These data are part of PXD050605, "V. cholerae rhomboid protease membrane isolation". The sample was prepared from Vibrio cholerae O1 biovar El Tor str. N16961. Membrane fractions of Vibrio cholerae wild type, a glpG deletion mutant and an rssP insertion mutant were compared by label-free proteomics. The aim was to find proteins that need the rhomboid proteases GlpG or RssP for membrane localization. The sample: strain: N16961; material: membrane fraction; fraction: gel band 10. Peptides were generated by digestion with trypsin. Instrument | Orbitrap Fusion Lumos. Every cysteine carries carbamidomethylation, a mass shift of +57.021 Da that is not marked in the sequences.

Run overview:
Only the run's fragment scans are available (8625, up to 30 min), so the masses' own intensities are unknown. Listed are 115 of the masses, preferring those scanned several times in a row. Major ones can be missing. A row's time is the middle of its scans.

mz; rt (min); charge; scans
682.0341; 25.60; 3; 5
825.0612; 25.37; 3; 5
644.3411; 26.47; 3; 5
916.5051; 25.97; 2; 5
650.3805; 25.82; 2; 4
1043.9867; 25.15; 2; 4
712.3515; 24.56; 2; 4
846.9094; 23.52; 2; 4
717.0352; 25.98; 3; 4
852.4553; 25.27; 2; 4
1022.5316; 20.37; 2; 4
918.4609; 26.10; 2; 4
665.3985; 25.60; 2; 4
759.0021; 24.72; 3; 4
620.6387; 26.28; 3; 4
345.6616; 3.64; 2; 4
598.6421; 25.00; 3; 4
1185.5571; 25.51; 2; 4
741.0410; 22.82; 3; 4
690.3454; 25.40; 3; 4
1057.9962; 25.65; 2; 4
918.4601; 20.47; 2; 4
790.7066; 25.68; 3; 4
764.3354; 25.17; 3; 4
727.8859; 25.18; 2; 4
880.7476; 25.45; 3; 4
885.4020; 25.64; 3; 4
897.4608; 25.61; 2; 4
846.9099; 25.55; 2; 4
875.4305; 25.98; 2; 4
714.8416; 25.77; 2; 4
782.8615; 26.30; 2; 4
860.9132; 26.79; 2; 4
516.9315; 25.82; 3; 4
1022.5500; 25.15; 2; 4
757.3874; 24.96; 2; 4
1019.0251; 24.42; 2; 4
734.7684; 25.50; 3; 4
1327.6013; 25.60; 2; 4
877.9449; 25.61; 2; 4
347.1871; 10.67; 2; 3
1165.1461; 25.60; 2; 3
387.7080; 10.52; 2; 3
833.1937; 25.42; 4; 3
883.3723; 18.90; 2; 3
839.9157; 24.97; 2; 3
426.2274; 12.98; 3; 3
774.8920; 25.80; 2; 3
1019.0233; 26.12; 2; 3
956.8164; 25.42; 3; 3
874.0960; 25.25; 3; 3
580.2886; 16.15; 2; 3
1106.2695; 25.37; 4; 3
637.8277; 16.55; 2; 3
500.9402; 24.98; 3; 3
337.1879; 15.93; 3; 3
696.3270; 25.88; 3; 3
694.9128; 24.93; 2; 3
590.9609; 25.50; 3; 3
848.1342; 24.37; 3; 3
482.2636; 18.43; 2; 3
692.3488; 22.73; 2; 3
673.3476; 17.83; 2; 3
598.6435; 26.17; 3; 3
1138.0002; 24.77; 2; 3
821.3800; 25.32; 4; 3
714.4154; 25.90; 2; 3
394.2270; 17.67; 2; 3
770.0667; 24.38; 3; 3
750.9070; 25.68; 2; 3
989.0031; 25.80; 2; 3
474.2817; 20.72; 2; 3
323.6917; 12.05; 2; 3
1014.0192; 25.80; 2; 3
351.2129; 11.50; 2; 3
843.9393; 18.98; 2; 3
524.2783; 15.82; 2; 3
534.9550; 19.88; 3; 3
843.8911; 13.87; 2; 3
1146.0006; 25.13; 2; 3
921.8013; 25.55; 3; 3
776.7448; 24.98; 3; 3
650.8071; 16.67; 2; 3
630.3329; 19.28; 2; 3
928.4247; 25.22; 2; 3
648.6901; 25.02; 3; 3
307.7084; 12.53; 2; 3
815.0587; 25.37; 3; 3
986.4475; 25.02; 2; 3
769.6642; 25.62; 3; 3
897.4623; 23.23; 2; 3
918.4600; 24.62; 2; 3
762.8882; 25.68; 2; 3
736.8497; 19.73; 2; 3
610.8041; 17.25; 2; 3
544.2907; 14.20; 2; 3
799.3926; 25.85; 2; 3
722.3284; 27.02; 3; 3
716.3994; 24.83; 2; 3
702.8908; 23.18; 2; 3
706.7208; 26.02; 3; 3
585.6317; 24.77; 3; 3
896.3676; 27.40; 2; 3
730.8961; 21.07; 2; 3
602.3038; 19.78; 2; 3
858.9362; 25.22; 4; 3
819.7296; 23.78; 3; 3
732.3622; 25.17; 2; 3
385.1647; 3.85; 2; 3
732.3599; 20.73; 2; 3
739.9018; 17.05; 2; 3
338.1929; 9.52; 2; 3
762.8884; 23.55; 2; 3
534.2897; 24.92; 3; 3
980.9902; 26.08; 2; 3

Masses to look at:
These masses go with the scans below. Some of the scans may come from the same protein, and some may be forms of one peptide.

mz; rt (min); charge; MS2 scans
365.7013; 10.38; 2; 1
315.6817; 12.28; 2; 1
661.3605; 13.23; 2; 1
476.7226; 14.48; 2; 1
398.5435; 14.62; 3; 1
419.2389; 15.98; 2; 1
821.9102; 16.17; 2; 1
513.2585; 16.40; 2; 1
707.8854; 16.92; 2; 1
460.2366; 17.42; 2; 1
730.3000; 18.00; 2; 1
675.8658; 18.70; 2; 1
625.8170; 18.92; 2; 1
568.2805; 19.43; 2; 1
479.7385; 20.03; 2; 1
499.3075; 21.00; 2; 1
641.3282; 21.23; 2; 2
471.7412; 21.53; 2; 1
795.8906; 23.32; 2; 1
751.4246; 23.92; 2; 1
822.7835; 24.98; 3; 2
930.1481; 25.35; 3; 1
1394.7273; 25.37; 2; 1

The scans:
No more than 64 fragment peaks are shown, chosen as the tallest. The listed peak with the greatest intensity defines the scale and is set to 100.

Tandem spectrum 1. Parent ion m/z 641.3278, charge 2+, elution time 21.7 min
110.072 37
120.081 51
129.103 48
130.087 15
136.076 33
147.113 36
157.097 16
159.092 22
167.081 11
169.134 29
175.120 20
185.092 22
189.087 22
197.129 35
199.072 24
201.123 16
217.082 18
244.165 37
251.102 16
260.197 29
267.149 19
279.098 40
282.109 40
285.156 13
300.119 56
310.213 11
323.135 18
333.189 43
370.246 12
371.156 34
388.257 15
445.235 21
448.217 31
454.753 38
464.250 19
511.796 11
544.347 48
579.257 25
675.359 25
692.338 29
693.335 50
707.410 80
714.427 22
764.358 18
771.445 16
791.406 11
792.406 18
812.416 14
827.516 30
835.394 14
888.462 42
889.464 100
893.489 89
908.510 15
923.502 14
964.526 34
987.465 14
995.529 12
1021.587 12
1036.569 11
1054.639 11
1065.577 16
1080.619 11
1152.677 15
Candidate peptides: {"DTTAWYGVQIK": "99%"}
Source protein: Plasmid-related protein (VC_0490, Q9KUM5)
Annotation:
ion	m/z
y1-H2O	129.103
y1-NH3	130.087
immonium Y	136.076
y1	147.113
immonium W	159.092
a2	189.087
b2-H2O	199.072
b2	217.082
y2	260.197
int GVQ	285.156
b3-H2O	300.119
y3-H2O	370.246
b4-H2O	371.156
y3	388.257
y5	544.347
y6	707.410
y7	893.489
y8	964.526
y9	1065.577
Apparently also in the isolation window: YDIPVIMDSAR (2+, m/z 640.32): y1 175.120, b2 279.098, y3 333.189, y4 448.217, y5 579.257, y6 692.338, y7 791.406, y8 888.462

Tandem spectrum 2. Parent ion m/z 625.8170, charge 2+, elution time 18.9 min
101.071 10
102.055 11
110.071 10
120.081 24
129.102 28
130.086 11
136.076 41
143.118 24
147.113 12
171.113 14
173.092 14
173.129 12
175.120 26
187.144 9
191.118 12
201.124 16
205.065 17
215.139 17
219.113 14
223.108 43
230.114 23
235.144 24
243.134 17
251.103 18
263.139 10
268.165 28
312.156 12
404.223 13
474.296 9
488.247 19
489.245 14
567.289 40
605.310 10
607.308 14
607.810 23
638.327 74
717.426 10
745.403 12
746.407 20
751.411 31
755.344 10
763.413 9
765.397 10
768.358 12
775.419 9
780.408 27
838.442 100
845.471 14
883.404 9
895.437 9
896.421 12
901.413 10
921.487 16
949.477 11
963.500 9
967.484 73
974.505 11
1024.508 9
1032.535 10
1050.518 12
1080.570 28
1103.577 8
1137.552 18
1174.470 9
Candidate peptides: {"ISESAEQLAFR": "70%"}
Source protein: histidine kinase (VC_A0238, Q9KMT2), if the peptide is right
Annotation:
ion	m/z
immonium Q	101.071
immonium E	102.055
immonium F	120.081
a2	173.129
y1	175.120
b2	201.124
b3-H2O	312.156
y6-H2O	745.403
y6	763.413
y8	921.487
y9	1050.518
y10	1137.552

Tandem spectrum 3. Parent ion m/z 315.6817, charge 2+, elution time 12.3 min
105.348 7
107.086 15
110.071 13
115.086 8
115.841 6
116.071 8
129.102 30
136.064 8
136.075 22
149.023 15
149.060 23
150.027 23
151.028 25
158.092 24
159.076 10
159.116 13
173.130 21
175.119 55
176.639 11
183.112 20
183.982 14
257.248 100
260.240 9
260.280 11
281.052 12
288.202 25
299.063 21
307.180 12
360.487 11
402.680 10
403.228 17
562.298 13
Candidate peptides: no reliable match

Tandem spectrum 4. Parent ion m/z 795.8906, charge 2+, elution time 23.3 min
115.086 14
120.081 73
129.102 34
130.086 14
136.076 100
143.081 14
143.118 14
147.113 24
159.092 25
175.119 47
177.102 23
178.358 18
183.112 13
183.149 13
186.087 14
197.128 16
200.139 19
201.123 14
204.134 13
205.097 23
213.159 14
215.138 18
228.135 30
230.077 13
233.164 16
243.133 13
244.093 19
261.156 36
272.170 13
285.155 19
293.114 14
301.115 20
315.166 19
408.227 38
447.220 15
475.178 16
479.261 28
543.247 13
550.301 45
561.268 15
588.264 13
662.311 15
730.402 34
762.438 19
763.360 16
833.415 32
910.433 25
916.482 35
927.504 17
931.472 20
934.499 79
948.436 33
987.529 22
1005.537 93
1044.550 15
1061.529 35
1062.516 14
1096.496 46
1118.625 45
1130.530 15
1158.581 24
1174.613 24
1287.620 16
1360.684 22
Candidate peptides: {"FGVEGNAWGWAQLR": "99%"}
Source protein: TraF protein (VC_A0738, Q9KLK5)
Annotation:
ion	m/z
immonium F	120.081
immonium W	159.092
y1	175.119
a2	177.102
b2	205.097
y6	730.402
y7	916.482
y8	987.529
y10	1158.581
y11	1287.620
Apparently also in the isolation window: AANDDLLNSIWLLDSEKNEAR (3+, m/z 796.40): b2 143.081, y7 833.415, y8 948.436, y9 1061.529, y10 1174.613, y11 1360.684

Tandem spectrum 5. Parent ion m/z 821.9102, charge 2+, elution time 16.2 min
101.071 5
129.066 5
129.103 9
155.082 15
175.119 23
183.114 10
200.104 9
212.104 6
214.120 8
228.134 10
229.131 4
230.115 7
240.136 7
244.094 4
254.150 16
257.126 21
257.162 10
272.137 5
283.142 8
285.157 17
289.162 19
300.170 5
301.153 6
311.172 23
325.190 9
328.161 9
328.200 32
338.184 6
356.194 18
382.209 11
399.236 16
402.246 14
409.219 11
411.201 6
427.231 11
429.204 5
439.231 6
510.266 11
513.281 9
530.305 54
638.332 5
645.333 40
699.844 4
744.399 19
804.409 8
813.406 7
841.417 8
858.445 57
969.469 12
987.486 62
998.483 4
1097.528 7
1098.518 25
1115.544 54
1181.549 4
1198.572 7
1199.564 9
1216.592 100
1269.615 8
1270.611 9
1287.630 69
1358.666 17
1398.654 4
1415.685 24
Candidate peptides: {"AGVGAATQENVDQLNR": "99%"}
Source protein: TraF protein (VC_A0738, Q9KLK5)
Annotation:
ion	m/z
a2	101.071
b2	129.066
y1	175.119
int GAA	200.104
int TQ-H2O	212.104
int NV	214.120
b3	228.134
int TQ	230.115
int EN	244.094
a4	257.162
y2-NH3	272.137
int ATQ-H2O	283.142
b4	285.157
y2	289.162
int ATQ	301.153
a5	328.200
b5-H2O	338.184
b5	356.194
a6	399.236
y3	402.246
b6-H2O	409.219
b6	427.231
b7-H2O	510.266
y4-NH3	513.281
y4	530.305
b8-H2O	638.332
y5	645.333
y6	744.399
p-NH3^2	813.406
y7-NH3	841.417
y7	858.445
y8-H2O	969.469
y8	987.486
b11	998.483
y9-H2O	1097.528
y9-NH3	1098.518
y9	1115.544
y10-H2O	1198.572
y10-NH3	1199.564
y10	1216.592
y11-H2O	1269.615
y11-NH3	1270.611
y11	1287.630
y12	1358.666
y13-NH3	1398.654
y13	1415.685

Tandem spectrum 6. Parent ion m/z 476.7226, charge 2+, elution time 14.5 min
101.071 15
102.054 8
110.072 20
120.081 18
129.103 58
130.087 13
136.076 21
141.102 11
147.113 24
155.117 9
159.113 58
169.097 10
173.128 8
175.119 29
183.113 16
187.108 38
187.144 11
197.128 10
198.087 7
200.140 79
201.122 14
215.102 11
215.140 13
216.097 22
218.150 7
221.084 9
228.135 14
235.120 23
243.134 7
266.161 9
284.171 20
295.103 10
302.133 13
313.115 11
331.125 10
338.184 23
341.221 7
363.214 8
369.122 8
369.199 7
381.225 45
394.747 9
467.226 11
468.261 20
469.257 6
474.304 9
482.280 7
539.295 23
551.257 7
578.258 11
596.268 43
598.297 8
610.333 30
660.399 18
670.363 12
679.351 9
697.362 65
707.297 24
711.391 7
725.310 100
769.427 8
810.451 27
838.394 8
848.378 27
Candidate peptides: {"NLEEEYR": "99%"}
Source protein: Plasmid-related protein (VC_0490, Q9KUM5)
Annotation:
ion	m/z
immonium E	102.054
immonium Y	136.076
y1	175.119
a2	200.140
b2	228.135
y2	338.184
y3	467.226
y4-H2O	578.258
y4	596.268
y5-H2O	707.297
y5	725.310
y6	838.394
Apparently also in the isolation window: VSVDSQLSAASPHK (3+, m/z 475.92): y1 147.113, b2 187.108, y2 284.171, y3 381.225, y4 468.261, y5 539.295, y6 610.333, y7 697.362, y8 810.451

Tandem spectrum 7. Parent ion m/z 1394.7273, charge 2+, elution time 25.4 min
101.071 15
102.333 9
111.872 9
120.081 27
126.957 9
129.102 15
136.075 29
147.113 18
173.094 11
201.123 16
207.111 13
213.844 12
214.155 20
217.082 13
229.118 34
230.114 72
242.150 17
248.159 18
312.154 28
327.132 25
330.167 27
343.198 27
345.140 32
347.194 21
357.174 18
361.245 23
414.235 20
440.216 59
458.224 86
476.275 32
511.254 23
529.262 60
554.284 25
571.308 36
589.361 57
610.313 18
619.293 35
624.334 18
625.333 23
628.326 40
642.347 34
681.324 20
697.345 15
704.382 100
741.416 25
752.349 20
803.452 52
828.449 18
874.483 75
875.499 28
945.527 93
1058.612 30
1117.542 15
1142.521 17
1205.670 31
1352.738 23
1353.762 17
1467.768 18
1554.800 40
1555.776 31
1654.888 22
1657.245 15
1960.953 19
Candidate peptides: {"LDTQIAVSGSYVSDFFIAAVDLDLTK": "90%"}
Source protein: TraF protein (VC_A0738, Q9KLK5)
Annotation:
ion	m/z
immonium Q	101.071
immonium F	120.081
y1-H2O	129.102
immonium Y	136.075
y1	147.113
a2	201.123
int QI-CO	214.155
int DT	217.082
b2	229.118
int TQ	230.114
int QI	242.150
y2	248.159
b3-H2O	312.154
int DTQ-H2O	327.132
b3	330.167
int TQI	343.198
int DTQ	345.140
int AAVD	357.174
y3	361.245
int TQIA	414.235
b4-H2O	440.216
b4	458.224
y4	476.275
b5-NH3	554.284
b5	571.308
y5	589.361
b6-H2O	624.334
b6	642.347
y6	704.382
b7	741.416
y7	803.452
b8	828.449
y8	874.483
y9	945.527
y10	1058.612
b11-H2O	1117.542
y11	1205.670
y12	1352.738
y13	1467.768
y14	1554.800

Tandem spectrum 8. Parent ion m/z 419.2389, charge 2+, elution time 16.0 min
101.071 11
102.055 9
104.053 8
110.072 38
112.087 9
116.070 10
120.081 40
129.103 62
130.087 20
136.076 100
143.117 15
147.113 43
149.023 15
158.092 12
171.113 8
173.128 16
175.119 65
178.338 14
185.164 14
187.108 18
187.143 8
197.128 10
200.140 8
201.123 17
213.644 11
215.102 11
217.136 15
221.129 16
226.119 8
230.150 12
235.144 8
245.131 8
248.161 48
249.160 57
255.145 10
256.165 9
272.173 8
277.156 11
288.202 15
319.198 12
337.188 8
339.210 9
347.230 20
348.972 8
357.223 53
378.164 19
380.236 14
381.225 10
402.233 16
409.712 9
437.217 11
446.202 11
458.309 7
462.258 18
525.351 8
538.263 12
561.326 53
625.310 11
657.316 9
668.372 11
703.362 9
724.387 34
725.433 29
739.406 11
Candidate peptides: {"LYVDVTK": "99%"}
Source protein: Membrane-bound lytic murein transglycosylase D (VC_2237, Q9KPX5)
Annotation:
ion	m/z
y1-H2O	129.103
y1-NH3	130.087
immonium Y	136.076
y1	147.113
y2-H2O	230.150
y2	248.161
a2	249.160
b2	277.156
y3	347.230
int YVD	378.164
y4	462.258
y5	561.326
y6	724.387

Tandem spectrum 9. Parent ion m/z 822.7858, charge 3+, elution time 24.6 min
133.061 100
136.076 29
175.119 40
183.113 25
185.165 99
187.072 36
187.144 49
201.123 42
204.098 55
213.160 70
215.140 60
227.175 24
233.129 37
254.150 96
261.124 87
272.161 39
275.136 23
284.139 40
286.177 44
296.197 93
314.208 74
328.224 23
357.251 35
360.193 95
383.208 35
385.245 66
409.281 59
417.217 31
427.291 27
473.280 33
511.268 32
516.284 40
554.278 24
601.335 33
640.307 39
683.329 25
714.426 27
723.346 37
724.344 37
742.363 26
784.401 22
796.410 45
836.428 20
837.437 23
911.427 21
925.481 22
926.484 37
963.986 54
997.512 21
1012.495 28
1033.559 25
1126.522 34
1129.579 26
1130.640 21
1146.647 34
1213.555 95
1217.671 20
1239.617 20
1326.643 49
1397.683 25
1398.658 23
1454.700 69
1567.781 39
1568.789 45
Candidate peptides: {"LVTILPYVLGALSNTDIENQHR": "99%"}
Source protein: Plasmid-related protein (VC_0490, Q9KUM5)
Annotation:
ion	m/z
immonium Y	136.076
y1	175.119
a2	185.165
b2	213.160
int ALS-H2O	254.150
int ALS	272.161
b3-H2O	296.197
b3	314.208
int TIL	328.224
int PYV	360.193
b4-H2O	409.281
b4	427.291
int LPYV	473.280
y4	554.278
int PYVLGA	601.335
y5	683.329
y14^2	784.401
y6	796.410
y7	911.427
y17^2	963.986
y8	1012.495
y9	1126.522
y10	1213.555
y11	1326.643
y12	1397.683
y13	1454.700
y14	1567.781
y14 isotope	1568.789

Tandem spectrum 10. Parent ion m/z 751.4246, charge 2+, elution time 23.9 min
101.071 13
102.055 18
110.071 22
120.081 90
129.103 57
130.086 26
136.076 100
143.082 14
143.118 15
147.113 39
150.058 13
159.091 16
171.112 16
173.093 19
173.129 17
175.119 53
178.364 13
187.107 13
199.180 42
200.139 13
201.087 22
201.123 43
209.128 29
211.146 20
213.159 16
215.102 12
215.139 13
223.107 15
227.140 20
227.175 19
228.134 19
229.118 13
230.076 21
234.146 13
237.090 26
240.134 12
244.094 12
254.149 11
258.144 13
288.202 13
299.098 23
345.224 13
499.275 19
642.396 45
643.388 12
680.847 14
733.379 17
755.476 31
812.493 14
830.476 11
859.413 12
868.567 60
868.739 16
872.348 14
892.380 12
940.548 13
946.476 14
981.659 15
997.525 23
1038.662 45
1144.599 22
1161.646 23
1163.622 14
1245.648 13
Candidate peptides: {"NDSFGILLPSIGLR": "99%"}
Source protein: TraF protein (VC_A0738, Q9KLK5)
Annotation:
ion	m/z
immonium F	120.081
y1	175.119
b2	230.076
int SIG-H2O	240.134
int SIG	258.144
y2	288.202
b3-H2O	299.098
y3	345.224
y6	642.396
y7	755.476
y8	868.567
y9	981.659
y10	1038.662

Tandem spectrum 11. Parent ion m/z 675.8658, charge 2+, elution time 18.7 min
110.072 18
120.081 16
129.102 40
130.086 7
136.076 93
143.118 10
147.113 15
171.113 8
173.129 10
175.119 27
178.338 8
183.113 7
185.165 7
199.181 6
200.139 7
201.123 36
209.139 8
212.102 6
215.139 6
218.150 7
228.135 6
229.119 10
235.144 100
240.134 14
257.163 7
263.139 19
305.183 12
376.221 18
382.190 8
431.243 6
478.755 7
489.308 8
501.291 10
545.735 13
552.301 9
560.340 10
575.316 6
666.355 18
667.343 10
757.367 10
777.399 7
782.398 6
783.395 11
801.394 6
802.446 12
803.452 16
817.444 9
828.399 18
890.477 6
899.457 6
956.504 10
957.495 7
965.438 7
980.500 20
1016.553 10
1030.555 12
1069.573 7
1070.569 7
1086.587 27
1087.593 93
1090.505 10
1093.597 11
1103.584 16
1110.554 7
Candidate peptides: {"EKIYLEGELTR": "95%"}
Source protein: Plasmid-related protein (VC_0490, Q9KUM5)
Annotation:
ion	m/z
immonium Y	136.076
y1	175.119
b2-H2O	240.134
y5	575.316
y7	817.444
y8	980.500
y9	1093.597
Apparently also in the isolation window: YVGGGLNQAIASAK (2+, m/z 674.87): y1 147.113, y2 218.150, b2 263.139, y3 305.183, y4 376.221, y6 560.340, y8 802.446, y12 1086.587

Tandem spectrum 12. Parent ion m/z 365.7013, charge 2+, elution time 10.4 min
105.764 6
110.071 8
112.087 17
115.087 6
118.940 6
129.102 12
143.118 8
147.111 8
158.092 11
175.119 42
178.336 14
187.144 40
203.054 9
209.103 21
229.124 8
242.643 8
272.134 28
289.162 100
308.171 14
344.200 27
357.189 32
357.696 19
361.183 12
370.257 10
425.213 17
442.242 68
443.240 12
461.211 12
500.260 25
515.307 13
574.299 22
Candidate peptides: no confident match

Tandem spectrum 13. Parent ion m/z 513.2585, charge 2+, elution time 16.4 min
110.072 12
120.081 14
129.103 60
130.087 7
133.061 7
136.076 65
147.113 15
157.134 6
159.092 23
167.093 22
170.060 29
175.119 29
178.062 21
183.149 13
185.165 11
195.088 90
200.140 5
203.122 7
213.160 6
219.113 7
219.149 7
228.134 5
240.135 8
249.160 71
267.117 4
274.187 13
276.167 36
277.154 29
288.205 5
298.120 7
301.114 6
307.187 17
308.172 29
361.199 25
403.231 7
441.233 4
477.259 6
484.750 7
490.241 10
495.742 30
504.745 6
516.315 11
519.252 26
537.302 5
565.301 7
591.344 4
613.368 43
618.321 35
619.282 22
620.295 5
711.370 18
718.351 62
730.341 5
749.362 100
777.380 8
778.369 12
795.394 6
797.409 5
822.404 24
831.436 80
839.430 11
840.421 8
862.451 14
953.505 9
Candidate peptides: {"GHLVEEWR": "90%"}
Source protein: Plasmid-related protein (VC_0490, Q9KUM5)
Annotation:
ion	m/z
immonium H	110.072
immonium W	159.092
a2	167.093
y1	175.119
b2	195.088
b3	308.172
y2	361.199
y7^2	484.750
y3	490.241
p-NH3^2	504.745
y4	619.282
y5	718.351
y6	831.436

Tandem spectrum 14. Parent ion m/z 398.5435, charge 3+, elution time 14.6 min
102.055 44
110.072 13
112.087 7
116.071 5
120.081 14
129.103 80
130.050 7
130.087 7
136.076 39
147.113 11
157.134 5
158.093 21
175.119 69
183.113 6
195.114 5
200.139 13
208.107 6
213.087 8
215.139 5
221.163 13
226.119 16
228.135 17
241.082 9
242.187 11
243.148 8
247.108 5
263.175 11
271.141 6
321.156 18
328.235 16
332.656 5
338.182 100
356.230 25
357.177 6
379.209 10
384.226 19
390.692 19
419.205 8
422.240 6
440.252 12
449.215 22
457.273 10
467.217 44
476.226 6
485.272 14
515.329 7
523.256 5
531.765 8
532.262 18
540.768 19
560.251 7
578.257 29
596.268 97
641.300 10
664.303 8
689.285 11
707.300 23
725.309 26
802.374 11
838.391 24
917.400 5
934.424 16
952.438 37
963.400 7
Against scan 6, this peptide measures about 241.18 Da heavier. The peaks in common include that scan's y1, y2, y4, y5 and y6.
Candidate peptides: {"IKNLEEEYR": "99%"}
Source protein: Plasmid-related protein (VC_0490, Q9KUM5)
Annotation:
ion	m/z
immonium E	102.055
immonium R-NH3	112.087
immonium Y	136.076
y1-NH3	158.093
y1	175.119
int NL-CO	200.139
int NL	228.135
b2	242.187
y2-NH3	321.156
a3	328.235
y2	338.182
b3	356.230
int NLE	357.177
y3-H2O	449.215
int KNLE	485.272
y8-H2O^2	531.765
y8-NH3^2	532.262
y8^2	540.768
y4-H2O	578.257
y4	596.268
y5-H2O	707.300
y5	725.309
y6	838.391
y7-H2O	934.424
y7	952.438

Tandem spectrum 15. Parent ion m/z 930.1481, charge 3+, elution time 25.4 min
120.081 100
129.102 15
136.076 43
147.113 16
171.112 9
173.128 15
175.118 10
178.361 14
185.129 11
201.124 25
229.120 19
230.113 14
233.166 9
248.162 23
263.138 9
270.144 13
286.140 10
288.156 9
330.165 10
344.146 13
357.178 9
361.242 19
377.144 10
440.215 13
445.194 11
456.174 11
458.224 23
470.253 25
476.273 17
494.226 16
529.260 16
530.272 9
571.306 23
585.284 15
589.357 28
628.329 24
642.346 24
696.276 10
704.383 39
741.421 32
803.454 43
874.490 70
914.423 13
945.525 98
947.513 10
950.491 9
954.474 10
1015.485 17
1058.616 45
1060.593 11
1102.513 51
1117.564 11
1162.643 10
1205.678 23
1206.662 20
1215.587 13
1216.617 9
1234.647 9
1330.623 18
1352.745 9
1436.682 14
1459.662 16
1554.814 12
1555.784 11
Same neutral mass as scan 7, at another charge and at about the same time. Shared peaks include that scan's y6, y7, y8, y9, y10, y11, y12 and y14.
Candidate peptides: {"LDTQIAVSGSYVSDFFIAAVDLDLTK": "99%"}
Source protein: TraF protein (VC_A0738, Q9KLK5)
Annotation:
ion	m/z
immonium F	120.081
y1-H2O	129.102
immonium Y	136.076
y1	147.113
int AV	171.112
int IA	185.129
a2	201.124
b2	229.120
int TQ	230.113
y2	248.162
int YV	263.138
int AVD	286.140
b3	330.165
int DLD	344.146
int AAVD	357.178
y3	361.242
b4-H2O	440.215
b4	458.224
y4	476.273
b5	571.306
y5	589.357
b6	642.346
y6	704.383
b7	741.421
y7	803.454
y8	874.490
y9	945.525
b10-H2O	954.474
y10	1058.616
b11-H2O	1117.564
y11	1205.678
b12-H2O	1216.617
b12	1234.647
y12	1352.745
b14	1436.682
y14	1554.814

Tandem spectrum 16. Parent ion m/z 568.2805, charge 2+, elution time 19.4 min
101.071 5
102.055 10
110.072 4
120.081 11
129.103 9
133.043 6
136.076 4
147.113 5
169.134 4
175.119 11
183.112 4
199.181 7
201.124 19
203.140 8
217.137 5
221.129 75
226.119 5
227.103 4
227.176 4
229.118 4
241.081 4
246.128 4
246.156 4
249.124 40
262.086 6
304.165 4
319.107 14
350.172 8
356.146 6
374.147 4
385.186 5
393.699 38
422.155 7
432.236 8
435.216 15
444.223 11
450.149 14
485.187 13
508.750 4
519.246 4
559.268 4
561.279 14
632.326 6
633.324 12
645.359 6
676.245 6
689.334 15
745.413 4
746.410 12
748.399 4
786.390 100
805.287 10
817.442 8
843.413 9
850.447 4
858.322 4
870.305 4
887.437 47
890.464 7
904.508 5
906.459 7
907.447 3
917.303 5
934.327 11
Candidate peptides: {"TFTPQEWAR": "99%"}
Source protein: BolA/YrbA family protein (VC_2515, Q9KP61)
Annotation:
ion	m/z
immonium Q	101.071
immonium E	102.055
immonium F	120.081
y1	175.119
a2	221.129
int PQ	226.119
y2	246.156
b2	249.124
b3	350.172
y6-NH3^2	385.186
y6^2	393.699
y3	432.236
y7-H2O^2	435.216
y7^2	444.223
y8-H2O^2	508.750
y4	561.279
y5	689.334
y6	786.390
y7	887.437

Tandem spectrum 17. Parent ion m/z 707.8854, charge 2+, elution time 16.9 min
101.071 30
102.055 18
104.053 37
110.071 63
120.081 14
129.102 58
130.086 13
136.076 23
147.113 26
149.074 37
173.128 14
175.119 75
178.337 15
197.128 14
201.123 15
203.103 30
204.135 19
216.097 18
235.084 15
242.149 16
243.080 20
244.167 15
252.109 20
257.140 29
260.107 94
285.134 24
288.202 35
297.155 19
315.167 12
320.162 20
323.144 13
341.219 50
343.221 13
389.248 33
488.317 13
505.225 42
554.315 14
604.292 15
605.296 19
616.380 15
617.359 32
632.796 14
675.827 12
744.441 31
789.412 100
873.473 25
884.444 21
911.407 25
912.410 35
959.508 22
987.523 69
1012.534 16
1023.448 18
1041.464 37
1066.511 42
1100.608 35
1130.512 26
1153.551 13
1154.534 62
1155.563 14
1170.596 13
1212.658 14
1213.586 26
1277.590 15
Candidate peptides: {"VSQLNEQQVTLR": "99%"}
Source protein: histidine kinase (VC_1349, Q9KSB0)
Annotation:
ion	m/z
immonium Q	101.071
immonium E	102.055
y1	175.119
y2	288.202
b3-H2O	297.155
b3	315.167
y3	389.248
y4	488.317
y5	616.380
y6	744.441
y7	873.473
y8	987.523
y9	1100.608

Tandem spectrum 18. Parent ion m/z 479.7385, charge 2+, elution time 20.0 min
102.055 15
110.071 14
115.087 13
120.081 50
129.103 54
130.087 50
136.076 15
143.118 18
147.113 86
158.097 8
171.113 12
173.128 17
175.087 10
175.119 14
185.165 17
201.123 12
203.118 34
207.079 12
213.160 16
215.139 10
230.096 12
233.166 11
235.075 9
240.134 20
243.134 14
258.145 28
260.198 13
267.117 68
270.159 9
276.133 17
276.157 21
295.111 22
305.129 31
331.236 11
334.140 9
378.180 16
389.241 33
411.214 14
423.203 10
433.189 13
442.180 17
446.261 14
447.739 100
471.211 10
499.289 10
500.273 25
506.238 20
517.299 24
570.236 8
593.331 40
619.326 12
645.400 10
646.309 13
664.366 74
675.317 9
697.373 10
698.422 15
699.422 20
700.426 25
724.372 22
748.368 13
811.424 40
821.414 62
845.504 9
Candidate peptides: {"M[Oxidation]FFQIEK": "99%"}
Source protein: Plasmid-related protein (VC_0490, Q9KUM5)
Annotation:
ion	m/z
immonium E	102.055
immonium F	120.081
y1-H2O	129.103
y1-NH3	130.087
y1	147.113
y2-H2O	258.145
a2	267.117
y2	276.157
b2	295.111
b3-CH4SO	378.180
y3	389.241
int FFQ	423.203
b3	442.180
p-CH4SO^2	447.739
y4-H2O	499.289
y4-NH3	500.273
b4-CH4SO	506.238
y4	517.299
b4	570.236
b5-CH4SO	619.326
y5	664.366
b6-CH4SO	748.368
Apparently also in the isolation window: M[Oxidation]SMFDAIK (2+, m/z 479.72): b2 235.075, y2 260.198, y3 331.236, y4 446.261, y5 593.331, y6 724.372

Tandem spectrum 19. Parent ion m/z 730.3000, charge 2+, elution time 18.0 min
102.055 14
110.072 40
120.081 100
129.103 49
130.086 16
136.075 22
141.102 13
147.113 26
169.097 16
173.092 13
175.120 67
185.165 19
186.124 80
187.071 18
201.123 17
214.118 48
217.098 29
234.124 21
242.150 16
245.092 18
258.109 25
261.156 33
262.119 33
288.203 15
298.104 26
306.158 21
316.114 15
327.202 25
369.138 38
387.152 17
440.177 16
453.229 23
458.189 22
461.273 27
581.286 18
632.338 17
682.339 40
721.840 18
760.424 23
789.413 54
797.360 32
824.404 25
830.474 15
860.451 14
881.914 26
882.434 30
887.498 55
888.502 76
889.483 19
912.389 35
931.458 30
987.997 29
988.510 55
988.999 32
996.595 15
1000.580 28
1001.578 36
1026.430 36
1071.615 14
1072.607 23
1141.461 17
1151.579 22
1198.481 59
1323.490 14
Candidate peptides: {"FNGDNDDTQFMR": "99%"}
Source protein: TraF protein (VC_A0738, Q9KLK5)
Annotation:
ion	m/z
immonium F	120.081
y1	175.120
a2	234.124
b2-NH3	245.092
b2	262.119
y2	306.158
y3	453.229
y4	581.286
y5	682.339
y6	797.360
y7	912.389
y8	1026.430
y9	1141.461
y10	1198.481
Apparently also in the isolation window: EADAALGAANITVNK (2+, m/z 729.38): y1 147.113, y2 261.156, b3 316.114, b4 387.152, b5 458.189, y4 461.273, y8 830.474, y9 887.498, y10 1000.580, y11 1071.615

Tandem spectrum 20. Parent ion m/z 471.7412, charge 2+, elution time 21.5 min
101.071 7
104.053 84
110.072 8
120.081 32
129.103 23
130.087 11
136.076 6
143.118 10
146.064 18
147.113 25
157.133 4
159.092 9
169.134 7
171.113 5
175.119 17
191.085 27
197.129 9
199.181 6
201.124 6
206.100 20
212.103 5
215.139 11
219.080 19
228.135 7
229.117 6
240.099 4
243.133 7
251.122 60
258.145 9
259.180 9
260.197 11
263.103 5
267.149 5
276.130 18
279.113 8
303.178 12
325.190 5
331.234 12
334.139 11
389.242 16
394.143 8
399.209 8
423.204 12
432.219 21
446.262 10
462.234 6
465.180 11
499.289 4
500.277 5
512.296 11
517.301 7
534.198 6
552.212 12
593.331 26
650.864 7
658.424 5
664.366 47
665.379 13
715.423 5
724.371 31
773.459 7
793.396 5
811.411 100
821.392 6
Compared with scan 18, the neutral mass is about 15.99 Da lighter. Recurring here: scan 18's y1, y3, y4 and y5. Moved by the same mass: that scan's b2 to 279.113.
Candidate peptides: {"MFFQIEK": "85%"}
Source protein: Plasmid-related protein (VC_0490, Q9KUM5)
Annotation:
ion	m/z
immonium Q	101.071
immonium M	104.053
immonium F	120.081
y1-H2O	129.103
y1-NH3	130.087
y1	147.113
a2	251.122
y2-H2O	258.145
b2	279.113
y3	389.242
int FFQ	423.204
y4-H2O	499.289
y4-NH3	500.277
y4	517.301
y5	664.366

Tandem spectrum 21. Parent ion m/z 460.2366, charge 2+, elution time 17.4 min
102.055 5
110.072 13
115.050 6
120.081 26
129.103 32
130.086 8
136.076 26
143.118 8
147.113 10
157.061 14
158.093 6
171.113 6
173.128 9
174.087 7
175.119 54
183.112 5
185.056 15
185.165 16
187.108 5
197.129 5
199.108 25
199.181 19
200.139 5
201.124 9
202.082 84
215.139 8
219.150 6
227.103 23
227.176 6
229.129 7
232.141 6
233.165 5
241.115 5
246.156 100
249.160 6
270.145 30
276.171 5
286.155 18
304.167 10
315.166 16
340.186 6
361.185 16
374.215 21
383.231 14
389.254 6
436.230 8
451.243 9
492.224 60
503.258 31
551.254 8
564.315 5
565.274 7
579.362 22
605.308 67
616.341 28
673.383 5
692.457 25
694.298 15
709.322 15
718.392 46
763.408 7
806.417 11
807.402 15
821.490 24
Candidate peptides: {"SNLLMDAR": "99%"}
Source protein: TraF protein (VC_A0738, Q9KLK5)
Annotation:
ion	m/z
y1-NH3	158.093
a2	174.087
y1	175.119
b2-NH3	185.056
int LL-CO	199.181
b2	202.082
int LL	227.176
y2-NH3	229.129
y2	246.156
b3	315.166
y3	361.185
y4	492.224
y5	605.308
y6	718.392

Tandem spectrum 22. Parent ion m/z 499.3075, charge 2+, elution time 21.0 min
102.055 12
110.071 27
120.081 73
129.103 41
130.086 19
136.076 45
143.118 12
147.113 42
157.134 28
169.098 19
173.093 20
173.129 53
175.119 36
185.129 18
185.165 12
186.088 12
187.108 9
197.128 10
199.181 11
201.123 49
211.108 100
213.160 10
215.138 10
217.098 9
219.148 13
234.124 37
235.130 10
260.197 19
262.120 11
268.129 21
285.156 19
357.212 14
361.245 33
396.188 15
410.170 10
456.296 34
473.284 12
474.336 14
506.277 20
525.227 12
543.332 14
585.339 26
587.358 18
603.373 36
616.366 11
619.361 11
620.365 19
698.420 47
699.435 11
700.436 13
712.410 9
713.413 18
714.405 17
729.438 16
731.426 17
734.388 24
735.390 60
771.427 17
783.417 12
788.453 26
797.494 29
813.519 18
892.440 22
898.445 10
Candidate peptides: {"SLVLEPLAR": "80%"}
Source protein: Plasmid-related protein (VC_0490, Q9KUM5), if the peptide is right
Annotation:
ion	m/z
immonium E	102.055
a2	173.129
y1	175.119
b2	201.123
y4	456.296
y5	585.339
y6	698.420
y7	797.494

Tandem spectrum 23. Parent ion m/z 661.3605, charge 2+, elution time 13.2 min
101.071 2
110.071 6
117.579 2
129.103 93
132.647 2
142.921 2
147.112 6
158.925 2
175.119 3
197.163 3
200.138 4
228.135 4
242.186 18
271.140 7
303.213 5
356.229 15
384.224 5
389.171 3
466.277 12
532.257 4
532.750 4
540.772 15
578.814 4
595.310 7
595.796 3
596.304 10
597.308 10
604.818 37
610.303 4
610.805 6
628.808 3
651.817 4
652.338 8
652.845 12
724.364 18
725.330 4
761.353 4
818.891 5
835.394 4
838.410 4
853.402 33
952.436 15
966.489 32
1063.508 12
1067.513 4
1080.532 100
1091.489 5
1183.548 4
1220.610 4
Against scan 14, this peptide measures about 128.10 Da heavier. Recurring here: scan 14's b2 and b3. Shifted by that mass: scan 14's y1 to 303.213 (y2 here), y2 to 466.277 (y3 here), y4 to 724.364 (y5 here), y5 to 853.402 (y6 here), y6 to 966.489 (y7 here).
Candidate peptides: {"IKNLEEEYRK": "99%"}
Source protein: Plasmid-related protein (VC_0490, Q9KUM5)
Annotation:
ion	m/z
y1-H2O	129.103
y1	147.112
int NL-CO	200.138
int NL	228.135
b2	242.186
y2	303.213
b3	356.229
y3	466.277
y8-NH3^2	532.257
y8^2	540.772
y9-NH3^2	596.304
y9^2	604.818
p-NH3^2	652.845
y5	724.364
y6-H2O	835.394
y6	853.402
y7	966.489
y8-NH3	1063.508
y8	1080.532

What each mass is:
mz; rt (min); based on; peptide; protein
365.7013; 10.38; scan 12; unassigned; -
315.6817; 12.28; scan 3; unassigned; -
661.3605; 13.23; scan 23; IKNLEEEYRK; Plasmid-related protein (Q9KUM5)
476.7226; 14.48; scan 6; NLEEEYR; Plasmid-related protein (Q9KUM5)
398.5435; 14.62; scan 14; IKNLEEEYR; Plasmid-related protein (Q9KUM5)
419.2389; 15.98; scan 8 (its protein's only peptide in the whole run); LYVDVTK; Membrane-bound lytic murein transglycosylase D (Q9KPX5) (rests on one peptide)
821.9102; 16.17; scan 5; AGVGAATQENVDQLNR; TraF protein (Q9KLK5)
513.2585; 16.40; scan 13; GHLVEEWR; Plasmid-related protein (Q9KUM5)
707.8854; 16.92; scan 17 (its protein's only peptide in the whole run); VSQLNEQQVTLR; histidine kinase (Q9KSB0) (rests on one peptide)
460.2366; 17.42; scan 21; SNLLMDAR; TraF protein (Q9KLK5)
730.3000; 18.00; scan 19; FNGDNDDTQFMR; TraF protein (Q9KLK5)
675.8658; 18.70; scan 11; EKIYLEGELTR; Plasmid-related protein (Q9KUM5)
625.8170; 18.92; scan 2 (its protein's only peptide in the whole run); ISESAEQLAFR (uncertain); histidine kinase (Q9KMT2), if the peptide is right (rests on one peptide)
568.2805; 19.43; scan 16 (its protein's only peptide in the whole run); TFTPQEWAR; BolA/YrbA family protein (Q9KP61) (rests on one peptide)
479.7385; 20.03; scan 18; M[Oxidation]FFQIEK; Plasmid-related protein (Q9KUM5)
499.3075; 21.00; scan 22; SLVLEPLAR (uncertain); Plasmid-related protein (Q9KUM5), if the peptide is right
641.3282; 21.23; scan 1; DTTAWYGVQIK; Plasmid-related protein (Q9KUM5)
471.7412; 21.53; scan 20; MFFQIEK; Plasmid-related protein (Q9KUM5)
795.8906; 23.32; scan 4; FGVEGNAWGWAQLR; TraF protein (Q9KLK5)
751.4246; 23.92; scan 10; NDSFGILLPSIGLR; TraF protein (Q9KLK5)
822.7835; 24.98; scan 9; LVTILPYVLGALSNTDIENQHR; Plasmid-related protein (Q9KUM5)
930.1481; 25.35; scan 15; LDTQIAVSGSYVSDFFIAAVDLDLTK; TraF protein (Q9KLK5)
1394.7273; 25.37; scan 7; LDTQIAVSGSYVSDFFIAAVDLDLTK; TraF protein (Q9KLK5)

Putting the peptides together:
- Scans 1, 6, 9, 11, 13, 14, 18, 20 and 23: 8 peptides of Plasmid-related protein (VC_0490, Q9KUM5). These scans cover residues 1-7, 65-75, 184-215, 389-399 and 635-642 of its 653 residues. Scan 22 may belong here too.
- Scans 4, 5, 7, 10, 15, 19 and 21: 6 peptides of TraF protein (VC_A0738, Q9KLK5). These scans cover residues 51-58, 89-102, 126-141, 308-333 and 337-362 of its 413 residues.